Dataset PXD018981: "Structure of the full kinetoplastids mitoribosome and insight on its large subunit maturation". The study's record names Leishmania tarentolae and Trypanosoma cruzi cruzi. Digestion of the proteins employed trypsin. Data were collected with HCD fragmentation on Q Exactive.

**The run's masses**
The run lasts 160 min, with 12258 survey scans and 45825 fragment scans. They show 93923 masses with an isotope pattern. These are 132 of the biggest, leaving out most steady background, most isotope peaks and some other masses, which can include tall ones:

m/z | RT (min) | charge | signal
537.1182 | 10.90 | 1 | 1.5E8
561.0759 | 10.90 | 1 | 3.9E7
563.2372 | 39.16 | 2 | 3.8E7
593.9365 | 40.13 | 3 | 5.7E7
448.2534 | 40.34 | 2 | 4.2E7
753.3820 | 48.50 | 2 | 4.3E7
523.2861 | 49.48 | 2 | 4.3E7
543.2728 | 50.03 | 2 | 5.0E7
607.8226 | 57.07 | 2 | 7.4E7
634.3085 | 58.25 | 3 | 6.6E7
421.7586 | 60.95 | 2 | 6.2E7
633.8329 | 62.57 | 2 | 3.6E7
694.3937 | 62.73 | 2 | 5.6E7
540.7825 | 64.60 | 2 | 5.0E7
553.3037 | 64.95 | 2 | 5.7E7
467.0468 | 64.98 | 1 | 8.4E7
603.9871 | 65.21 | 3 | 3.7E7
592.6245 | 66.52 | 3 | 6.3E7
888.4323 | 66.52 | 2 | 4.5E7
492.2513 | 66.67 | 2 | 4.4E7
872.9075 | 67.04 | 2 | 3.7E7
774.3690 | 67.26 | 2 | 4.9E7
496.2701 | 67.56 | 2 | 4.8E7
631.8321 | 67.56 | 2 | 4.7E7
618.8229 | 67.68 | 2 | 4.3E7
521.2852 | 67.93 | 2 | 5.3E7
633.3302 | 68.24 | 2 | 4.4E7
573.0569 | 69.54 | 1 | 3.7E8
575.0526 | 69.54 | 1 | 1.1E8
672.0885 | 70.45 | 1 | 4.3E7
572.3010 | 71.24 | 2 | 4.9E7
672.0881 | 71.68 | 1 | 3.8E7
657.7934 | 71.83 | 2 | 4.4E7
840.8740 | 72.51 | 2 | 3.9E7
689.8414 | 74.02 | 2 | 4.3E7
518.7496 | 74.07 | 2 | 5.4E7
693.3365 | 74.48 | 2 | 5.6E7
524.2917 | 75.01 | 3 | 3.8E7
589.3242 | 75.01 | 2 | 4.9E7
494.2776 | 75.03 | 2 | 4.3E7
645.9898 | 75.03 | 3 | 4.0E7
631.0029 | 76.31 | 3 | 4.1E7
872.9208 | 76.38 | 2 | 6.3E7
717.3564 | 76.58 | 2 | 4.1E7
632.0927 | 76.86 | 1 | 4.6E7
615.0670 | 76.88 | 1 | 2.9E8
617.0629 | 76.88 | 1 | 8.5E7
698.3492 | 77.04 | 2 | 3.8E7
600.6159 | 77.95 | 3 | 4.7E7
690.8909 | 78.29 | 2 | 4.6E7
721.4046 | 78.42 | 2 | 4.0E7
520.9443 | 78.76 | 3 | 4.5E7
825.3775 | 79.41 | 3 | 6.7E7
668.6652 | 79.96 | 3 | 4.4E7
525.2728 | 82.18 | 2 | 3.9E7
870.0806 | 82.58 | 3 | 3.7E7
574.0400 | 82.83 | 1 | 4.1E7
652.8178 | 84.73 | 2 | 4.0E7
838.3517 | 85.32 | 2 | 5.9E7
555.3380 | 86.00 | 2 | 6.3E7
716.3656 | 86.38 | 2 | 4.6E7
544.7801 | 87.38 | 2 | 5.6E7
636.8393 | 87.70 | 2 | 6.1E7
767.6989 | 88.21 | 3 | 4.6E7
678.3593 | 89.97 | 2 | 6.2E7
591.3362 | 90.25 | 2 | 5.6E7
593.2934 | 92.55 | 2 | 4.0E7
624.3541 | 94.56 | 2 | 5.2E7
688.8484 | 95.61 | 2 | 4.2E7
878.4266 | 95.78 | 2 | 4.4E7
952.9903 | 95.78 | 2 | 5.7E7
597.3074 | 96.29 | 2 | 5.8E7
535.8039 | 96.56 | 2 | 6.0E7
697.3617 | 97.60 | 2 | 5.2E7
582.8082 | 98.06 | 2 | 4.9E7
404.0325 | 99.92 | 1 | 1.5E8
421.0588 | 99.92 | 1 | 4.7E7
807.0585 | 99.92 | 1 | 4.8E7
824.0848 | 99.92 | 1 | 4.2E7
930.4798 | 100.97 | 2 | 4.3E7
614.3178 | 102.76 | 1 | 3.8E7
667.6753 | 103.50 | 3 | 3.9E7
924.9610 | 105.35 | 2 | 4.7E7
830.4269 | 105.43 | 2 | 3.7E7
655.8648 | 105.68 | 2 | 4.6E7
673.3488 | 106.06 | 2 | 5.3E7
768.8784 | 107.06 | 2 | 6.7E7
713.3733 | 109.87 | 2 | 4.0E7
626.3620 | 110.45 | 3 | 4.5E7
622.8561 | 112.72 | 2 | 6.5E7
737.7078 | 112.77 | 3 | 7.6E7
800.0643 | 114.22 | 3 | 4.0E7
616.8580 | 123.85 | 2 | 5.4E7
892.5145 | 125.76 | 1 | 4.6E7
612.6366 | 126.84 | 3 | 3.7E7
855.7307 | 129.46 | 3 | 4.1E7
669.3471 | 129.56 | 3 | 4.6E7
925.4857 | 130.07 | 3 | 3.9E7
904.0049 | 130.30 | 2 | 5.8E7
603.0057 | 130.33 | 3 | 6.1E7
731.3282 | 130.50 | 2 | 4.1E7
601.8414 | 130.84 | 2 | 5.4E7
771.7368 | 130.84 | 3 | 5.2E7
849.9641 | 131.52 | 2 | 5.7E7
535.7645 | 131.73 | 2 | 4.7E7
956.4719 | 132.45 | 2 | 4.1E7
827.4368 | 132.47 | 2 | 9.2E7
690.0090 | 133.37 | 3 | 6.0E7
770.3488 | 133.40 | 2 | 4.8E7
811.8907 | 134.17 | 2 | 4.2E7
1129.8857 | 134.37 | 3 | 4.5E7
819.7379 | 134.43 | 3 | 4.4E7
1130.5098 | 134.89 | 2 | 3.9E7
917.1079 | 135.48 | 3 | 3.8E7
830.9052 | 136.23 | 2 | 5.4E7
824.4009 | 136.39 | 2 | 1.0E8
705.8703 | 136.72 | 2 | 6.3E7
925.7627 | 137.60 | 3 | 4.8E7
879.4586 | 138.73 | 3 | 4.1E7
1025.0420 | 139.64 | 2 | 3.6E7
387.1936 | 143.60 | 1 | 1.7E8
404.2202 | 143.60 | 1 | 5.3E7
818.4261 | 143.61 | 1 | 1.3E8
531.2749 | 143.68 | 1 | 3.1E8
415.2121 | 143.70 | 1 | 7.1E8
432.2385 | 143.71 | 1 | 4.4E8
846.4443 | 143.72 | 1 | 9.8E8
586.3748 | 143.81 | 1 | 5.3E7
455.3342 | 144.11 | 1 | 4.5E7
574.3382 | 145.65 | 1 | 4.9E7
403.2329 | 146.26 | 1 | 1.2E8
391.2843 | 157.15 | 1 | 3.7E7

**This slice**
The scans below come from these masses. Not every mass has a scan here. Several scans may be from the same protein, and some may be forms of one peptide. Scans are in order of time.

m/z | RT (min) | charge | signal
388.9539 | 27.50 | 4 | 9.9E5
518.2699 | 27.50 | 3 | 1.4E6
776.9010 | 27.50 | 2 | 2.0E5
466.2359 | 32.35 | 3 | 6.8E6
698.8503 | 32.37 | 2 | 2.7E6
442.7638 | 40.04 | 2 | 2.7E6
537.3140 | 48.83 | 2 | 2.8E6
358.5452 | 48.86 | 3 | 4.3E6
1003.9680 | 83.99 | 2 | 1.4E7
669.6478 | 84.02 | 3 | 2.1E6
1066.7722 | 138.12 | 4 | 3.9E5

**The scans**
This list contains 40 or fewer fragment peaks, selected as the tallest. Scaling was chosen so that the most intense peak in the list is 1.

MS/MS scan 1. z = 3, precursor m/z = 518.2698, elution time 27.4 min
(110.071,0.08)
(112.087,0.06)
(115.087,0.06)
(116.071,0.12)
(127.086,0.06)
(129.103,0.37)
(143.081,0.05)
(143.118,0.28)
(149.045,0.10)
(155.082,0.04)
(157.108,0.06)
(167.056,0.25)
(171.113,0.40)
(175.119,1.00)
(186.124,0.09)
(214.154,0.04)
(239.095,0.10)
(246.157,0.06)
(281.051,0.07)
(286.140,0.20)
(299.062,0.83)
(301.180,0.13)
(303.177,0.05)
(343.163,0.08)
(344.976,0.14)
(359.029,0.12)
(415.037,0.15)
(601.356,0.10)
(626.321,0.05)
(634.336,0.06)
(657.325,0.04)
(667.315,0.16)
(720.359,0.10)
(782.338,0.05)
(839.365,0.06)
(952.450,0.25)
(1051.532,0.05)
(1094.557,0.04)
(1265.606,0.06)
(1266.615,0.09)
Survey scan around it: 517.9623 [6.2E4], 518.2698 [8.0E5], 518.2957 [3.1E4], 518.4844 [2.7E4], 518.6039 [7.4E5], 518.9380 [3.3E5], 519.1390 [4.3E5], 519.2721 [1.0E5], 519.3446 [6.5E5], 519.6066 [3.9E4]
What each peak is:
175.119,y1
171.113,b2
143.118,a2
952.450,b10
286.140,b3
301.180,y5++
601.356,y5
720.359,y14++
343.163,b4
127.086,int GP-CO
112.087,R-NH3 immonium
634.336,y12++
157.108,y1-H2O
115.087,int AA-CO
143.081,int AA
155.082,int GP
Best match: LGDGPGSRPDAAQRR [probable]

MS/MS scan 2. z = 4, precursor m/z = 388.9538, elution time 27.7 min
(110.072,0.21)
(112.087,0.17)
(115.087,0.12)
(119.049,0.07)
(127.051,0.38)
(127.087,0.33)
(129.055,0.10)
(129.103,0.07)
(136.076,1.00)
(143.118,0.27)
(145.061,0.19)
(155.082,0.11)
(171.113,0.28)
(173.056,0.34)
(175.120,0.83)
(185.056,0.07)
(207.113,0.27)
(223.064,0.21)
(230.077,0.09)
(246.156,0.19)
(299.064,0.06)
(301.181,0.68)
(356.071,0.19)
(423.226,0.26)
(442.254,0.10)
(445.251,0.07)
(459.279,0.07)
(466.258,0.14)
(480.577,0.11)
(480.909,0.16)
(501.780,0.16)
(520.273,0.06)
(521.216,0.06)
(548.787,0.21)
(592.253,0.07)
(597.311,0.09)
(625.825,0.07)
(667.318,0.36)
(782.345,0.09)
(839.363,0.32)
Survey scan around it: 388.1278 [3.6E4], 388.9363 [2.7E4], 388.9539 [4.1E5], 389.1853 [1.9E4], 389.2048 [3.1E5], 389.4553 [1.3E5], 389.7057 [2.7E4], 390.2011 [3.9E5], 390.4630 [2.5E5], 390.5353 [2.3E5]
The same neutral mass as scan 1, at another charge and at about the same time. Shared peaks include that scan's b2, y1 and y5++.
What each peak is:
175.120,y1
301.181,y5++
171.113,b2
143.118,a2
423.226,y12+++
548.787,y10-NH3++
112.087,R-NH3 immonium
480.909,y14+++ M+1
480.577,y14+++
442.254,y3-NH3
230.077,int GDG
597.311,y11-NH3++
459.279,y3
625.825,y12-NH3++
520.273,y9-NH3++
Best match: LGDGPGSRPDAAQRR [probable]

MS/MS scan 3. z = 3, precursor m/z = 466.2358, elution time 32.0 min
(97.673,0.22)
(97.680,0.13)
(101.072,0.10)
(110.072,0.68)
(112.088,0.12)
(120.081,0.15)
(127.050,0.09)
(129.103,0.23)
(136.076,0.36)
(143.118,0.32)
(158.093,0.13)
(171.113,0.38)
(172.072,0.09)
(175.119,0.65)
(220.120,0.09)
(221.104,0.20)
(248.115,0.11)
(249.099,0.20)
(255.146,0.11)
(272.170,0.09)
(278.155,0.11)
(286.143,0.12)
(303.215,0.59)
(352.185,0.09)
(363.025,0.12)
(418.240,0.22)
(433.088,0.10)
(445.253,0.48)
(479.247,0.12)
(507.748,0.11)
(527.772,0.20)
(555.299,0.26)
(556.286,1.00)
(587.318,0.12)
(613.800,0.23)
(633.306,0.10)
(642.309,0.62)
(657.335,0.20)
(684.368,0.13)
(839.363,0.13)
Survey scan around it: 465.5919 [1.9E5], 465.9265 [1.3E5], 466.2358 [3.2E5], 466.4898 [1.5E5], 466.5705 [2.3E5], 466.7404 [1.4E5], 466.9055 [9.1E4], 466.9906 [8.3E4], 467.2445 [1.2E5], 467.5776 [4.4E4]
Against scan 1, this peptide measures about 156.10 Da lighter. Recurring here: that scan's b2, b3 and y1. Moved by the same mass, divided by the ion's charge: scan 1's y5 to 445.253 (y4 here), y12++ to 556.286 (y11++ here), y14++ to 642.309 (y13++ here).
What each peak is:
556.286,y11++
175.119,y1
642.309,y13++
445.253,y4
171.113,b2
143.118,a2
613.800,y12++
657.335,y6
527.772,y10++
158.093,y1-NH3
479.247,y9++
112.088,R-NH3 immonium
286.143,b3
101.072,Q immonium
633.306,y13-H2O++
Best match: LGDGPGSRPDAAQR [confident]

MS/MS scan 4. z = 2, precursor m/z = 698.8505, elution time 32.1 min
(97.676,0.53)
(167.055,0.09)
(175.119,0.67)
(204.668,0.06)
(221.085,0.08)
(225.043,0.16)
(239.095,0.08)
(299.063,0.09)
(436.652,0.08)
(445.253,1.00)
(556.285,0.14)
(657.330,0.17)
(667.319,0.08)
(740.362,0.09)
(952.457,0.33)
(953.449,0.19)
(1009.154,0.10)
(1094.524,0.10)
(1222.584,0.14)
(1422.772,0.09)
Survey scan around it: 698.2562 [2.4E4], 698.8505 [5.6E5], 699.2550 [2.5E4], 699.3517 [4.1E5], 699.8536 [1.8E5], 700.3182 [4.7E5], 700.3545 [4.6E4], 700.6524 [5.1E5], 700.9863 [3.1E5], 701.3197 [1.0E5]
The same neutral mass as scan 3, at another charge and at about the same time. The peaks in common include that scan's y1, y4, y6 and y11++.
What each peak is:
445.253,y4
175.119,y1
952.457,b10
657.330,y6
1222.584,b13
556.285,y11++
1094.524,b12
Best match: LGDGPGSRPDAAQR [probable]

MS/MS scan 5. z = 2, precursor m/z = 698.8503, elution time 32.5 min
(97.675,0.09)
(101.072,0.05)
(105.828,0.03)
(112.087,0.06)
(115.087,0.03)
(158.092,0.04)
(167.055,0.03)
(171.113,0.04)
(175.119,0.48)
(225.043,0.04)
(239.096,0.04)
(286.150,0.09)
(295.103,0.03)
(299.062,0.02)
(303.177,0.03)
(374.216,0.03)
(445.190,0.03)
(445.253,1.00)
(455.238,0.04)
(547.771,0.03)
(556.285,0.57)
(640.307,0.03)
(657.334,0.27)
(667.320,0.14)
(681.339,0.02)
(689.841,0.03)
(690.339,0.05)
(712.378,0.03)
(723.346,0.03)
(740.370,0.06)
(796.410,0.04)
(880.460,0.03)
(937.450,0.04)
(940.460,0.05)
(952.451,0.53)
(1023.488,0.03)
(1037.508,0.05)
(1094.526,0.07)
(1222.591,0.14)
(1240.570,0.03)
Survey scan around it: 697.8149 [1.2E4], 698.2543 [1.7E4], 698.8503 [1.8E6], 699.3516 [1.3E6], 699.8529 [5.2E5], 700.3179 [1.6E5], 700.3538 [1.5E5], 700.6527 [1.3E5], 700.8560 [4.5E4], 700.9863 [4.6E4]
Same precursor as scan 4 and at about the same time. Recurring here: that scan's b10, b12, b13, y1, y4, y6 and y11++.
What each peak is:
445.253,y4
556.285,y11++
952.451,b10
175.119,y1
657.334,y6
1222.591,b13
286.150,y2-NH3
1094.526,b12
740.370,b8
112.087,R-NH3 immonium
101.072,Q immonium
1037.508,y10-NH3
940.460,y9-NH3
690.339,prec-NH3++
158.092,y1-NH3
796.410,y7-NH3
171.113,b2
547.771,b12++
1023.488,b11
689.841,prec-H2O++
723.346,b8-NH3
303.177,y2
640.307,y6-NH3
374.216,y3
712.378,a8
Best match: LGDGPGSRPDAAQR [confident]

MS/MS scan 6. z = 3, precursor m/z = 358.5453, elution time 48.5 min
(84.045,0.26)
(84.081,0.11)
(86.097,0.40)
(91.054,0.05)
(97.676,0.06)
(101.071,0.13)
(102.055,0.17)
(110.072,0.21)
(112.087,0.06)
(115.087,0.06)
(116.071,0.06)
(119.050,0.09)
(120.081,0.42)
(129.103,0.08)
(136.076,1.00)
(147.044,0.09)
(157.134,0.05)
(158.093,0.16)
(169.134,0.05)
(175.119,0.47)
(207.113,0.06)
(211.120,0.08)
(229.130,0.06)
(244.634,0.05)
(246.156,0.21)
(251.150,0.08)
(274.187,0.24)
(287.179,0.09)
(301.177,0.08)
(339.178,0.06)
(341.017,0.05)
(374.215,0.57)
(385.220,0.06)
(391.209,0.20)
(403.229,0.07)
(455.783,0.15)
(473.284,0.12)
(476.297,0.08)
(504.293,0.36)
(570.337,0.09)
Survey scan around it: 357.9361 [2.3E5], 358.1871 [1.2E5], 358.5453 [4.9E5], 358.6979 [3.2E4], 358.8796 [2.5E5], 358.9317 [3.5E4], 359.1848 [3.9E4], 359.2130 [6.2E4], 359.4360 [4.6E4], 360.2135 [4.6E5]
What each peak is:
136.076,Y immonium
374.215,y3
175.119,y1
86.097,L/I immonium
504.293,b4
84.045,Q-NH3 immonium
246.156,y2
391.209,b3
158.093,y1-NH3
455.783,y8++
101.071,Q immonium
473.284,y4
570.337,y5
476.297,a4
301.177,b5++
207.113,a2
112.087,R-NH3 immonium
229.130,y2-NH3
Best match: YARLPVQAR [confident]

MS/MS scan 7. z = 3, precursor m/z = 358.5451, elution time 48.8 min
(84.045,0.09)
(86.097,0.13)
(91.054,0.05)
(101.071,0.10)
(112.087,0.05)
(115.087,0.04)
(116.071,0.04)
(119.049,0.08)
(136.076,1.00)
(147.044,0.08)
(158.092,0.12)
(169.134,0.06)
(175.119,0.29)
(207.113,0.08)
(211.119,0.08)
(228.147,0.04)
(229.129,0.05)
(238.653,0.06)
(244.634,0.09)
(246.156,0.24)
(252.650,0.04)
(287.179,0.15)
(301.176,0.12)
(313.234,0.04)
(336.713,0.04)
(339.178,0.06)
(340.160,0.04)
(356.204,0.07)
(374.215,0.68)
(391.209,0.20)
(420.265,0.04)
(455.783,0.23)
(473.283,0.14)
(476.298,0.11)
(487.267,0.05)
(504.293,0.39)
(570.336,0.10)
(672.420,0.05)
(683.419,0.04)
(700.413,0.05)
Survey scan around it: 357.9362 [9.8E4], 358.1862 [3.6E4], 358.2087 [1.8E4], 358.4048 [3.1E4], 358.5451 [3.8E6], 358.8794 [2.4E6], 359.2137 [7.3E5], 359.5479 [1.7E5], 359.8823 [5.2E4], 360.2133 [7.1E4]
Same precursor as scan 6 and at about the same time. Shared peaks include scan 6's b4, b5++, y1, y2, y3, y4, y5 and y8++.
What each peak is:
136.076,Y immonium
374.215,y3
504.293,b4
175.119,y1
246.156,y2
455.783,y8++
391.209,b3
473.283,y4
86.097,L/I immonium
301.176,b5++
158.092,y1-NH3
476.298,a4
570.336,y5
101.071,Q immonium
84.045,Q-NH3 immonium
207.113,a2
356.204,y3-H2O
112.087,R-NH3 immonium
700.413,b6
487.267,b4-NH3
229.129,y2-NH3
672.420,a6
228.147,y2-H2O
683.419,y6
420.265,y7++
252.650,b4++
Best match: YARLPVQAR [confident]

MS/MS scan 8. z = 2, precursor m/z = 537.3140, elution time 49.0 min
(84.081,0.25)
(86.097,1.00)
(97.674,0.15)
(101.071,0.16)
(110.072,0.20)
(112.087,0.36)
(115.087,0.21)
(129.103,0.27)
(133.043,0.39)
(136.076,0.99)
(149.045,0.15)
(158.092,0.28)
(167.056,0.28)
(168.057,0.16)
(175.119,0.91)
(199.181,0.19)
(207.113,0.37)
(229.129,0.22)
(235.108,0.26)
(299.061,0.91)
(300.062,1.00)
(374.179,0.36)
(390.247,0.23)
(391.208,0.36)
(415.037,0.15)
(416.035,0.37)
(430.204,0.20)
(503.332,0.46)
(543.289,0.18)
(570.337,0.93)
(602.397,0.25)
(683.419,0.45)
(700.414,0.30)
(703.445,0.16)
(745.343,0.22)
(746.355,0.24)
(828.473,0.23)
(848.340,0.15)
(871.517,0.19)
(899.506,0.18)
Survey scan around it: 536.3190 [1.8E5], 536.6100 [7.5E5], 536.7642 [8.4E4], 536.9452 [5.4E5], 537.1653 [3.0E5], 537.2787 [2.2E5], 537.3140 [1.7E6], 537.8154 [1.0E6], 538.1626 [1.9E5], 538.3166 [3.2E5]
The same neutral mass as scan 7, at another charge and at about the same time. The peaks in common include that scan's b3, b6, y1, y5 and y6.
What each peak is:
86.097,L/I immonium
136.076,Y immonium
570.337,y5
175.119,y1
683.419,y6
207.113,a2
374.179,b3-NH3
112.087,R-NH3 immonium
391.208,b3
700.414,b6
158.092,y1-NH3
235.108,b2
828.473,b7
229.129,y2-NH3
871.517,a8
899.506,b8
101.071,Q immonium
Best match: YARLPVQAR [confident]
Another precursor seems to contribute: RADSLSDC[Carbamidomethyl]TVISRK/3 at m/z 536.61, with y3 390.247, b4 430.204, y4 503.332, b5 543.289, y5 602.397, y6 703.445, b7 745.343

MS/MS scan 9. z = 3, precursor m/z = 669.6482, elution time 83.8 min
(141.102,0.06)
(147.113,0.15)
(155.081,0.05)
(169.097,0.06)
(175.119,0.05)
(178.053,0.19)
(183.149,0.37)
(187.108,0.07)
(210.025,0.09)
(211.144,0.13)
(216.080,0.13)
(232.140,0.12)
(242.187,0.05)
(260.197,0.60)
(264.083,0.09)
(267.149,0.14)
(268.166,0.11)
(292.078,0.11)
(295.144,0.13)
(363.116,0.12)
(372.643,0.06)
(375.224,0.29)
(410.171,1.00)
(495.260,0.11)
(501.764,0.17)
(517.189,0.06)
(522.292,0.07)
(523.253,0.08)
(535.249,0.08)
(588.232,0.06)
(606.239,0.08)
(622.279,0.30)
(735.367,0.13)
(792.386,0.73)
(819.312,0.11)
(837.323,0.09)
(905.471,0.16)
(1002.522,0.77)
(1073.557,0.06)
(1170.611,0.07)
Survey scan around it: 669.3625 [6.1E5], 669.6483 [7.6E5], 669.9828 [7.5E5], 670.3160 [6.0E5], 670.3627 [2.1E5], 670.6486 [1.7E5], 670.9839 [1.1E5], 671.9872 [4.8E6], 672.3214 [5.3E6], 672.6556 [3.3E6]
What each peak is:
1002.522,y10
792.386,y8
183.149,int PI-CO
622.279,y6
501.764,y10++
905.471,y9
211.144,int PI
735.367,y7
232.140,y2
363.116,b3
819.312,b9-H2O
292.078,b2
268.166,int PIG
264.083,a2
837.323,b9
535.249,y5
606.239,b6
1170.611,y12
517.189,b5-H2O
141.102,int PA-CO
169.097,int PA
588.232,b6-H2O
1073.557,y11
175.119,y1
155.081,int GP
Best match: C[Carbamidomethyl]MATAASSGPAPIGLSSSEGR [confident]

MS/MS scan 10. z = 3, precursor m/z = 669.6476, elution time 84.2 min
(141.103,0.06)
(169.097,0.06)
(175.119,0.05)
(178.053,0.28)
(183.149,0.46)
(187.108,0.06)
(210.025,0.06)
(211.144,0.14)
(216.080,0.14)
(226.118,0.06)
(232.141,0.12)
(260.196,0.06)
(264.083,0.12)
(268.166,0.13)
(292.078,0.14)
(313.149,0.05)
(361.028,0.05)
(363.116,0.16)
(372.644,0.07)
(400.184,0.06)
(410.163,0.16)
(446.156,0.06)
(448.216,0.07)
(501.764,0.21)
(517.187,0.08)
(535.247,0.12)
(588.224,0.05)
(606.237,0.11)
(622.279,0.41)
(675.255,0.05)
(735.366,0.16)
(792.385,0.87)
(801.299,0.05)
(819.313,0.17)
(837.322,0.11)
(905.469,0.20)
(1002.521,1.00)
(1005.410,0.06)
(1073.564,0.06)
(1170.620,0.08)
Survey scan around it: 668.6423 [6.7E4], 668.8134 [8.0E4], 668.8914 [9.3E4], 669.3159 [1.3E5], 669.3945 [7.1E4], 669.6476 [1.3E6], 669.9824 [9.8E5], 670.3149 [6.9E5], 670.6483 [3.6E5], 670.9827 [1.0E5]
Same precursor as scan 9 and at about the same time. Recurring here: that scan's y6, y7, y8, y9, y10, y10++, y11 and y12.
What each peak is:
1002.521,y10
792.385,y8
183.149,int PI-CO
622.279,y6
501.764,y10++
905.469,y9
819.313,b9-H2O
363.116,b3
735.366,y7
211.144,int PI
292.078,b2
268.166,int PIG
232.141,y2
264.083,a2
535.247,y5
837.322,b9
606.237,b6
517.187,b5-H2O
1170.620,y12
448.216,y4
226.118,int GPA
169.097,int PA
446.156,b4-H2O
1073.564,y11
141.103,int PA-CO
1005.410,b11
175.119,y1
675.255,b7-H2O
588.224,b6-H2O
313.149,int SGPA
Best match: C[Carbamidomethyl]MATAASSGPAPIGLSSSEGR [confident]

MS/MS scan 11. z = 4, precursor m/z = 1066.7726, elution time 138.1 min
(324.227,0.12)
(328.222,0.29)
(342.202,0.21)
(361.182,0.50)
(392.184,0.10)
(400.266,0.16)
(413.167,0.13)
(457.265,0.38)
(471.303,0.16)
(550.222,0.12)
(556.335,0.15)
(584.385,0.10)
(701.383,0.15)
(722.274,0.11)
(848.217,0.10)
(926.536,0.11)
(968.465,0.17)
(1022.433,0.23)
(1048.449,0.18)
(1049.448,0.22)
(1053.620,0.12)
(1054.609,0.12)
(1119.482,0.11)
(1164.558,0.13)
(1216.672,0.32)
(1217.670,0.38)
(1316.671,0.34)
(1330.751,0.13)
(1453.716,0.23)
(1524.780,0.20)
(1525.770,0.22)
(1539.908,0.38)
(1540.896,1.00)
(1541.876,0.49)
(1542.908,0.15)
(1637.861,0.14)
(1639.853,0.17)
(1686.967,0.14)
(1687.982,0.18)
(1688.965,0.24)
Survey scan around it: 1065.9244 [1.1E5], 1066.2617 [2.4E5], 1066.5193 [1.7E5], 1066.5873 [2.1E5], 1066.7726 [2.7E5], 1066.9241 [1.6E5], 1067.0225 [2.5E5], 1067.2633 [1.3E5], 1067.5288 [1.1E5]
What each peak is:
457.265,b4
1316.671,y10
328.222,b3
1453.716,y11
342.202,int LEV
1524.780,y12
556.335,b5
701.383,b6-H2O
1637.861,y13
413.167,int PGEE
392.184,int EVY
Best match: TLLEVYLPGEEHGDVDAAEDADATILAHGYFLQEQLYR selected as M+2 [possible]

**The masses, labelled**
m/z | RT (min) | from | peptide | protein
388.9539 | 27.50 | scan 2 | LGDGPGSRPDAAQRR | Uncharacterized protein (A0A640KIQ3)
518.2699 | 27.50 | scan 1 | LGDGPGSRPDAAQRR | Uncharacterized protein (A0A640KIQ3)
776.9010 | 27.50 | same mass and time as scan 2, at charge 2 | LGDGPGSRPDAAQRR | Uncharacterized protein (A0A640KIQ3)
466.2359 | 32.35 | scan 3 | LGDGPGSRPDAAQR | Uncharacterized protein (A0A640KIQ3)
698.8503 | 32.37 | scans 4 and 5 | LGDGPGSRPDAAQR | Uncharacterized protein (A0A640KIQ3)
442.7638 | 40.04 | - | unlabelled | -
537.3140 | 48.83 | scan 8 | YARLPVQAR | Uncharacterized protein (A0A640KIQ3)
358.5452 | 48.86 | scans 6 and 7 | YARLPVQAR | Uncharacterized protein (A0A640KIQ3)
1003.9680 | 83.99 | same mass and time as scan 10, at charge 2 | C[Carbamidomethyl]MATAASSGPAPIGLSSSEGR | Uncharacterized protein (A0A640KIQ3)
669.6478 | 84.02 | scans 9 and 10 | C[Carbamidomethyl]MATAASSGPAPIGLSSSEGR | Uncharacterized protein (A0A640KIQ3)
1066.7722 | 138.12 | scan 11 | TLLEVYLPGEEHGDVDAAEDADATILAHGYFLQEQLYR selected as M+2 (uncertain) | Uncharacterized protein (A0A640KIQ3), if the peptide is right

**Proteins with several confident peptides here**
- Scans 1, 2, 3, 4, 5, 6, 7, 8, 9 and 10: 4 peptides of Uncharacterized protein (LtaPh_2409400, A0A640KIQ3). These scans cover residues 175-189, 193-201 and 240-260 of its 344 residues. Scan 11 may belong here too.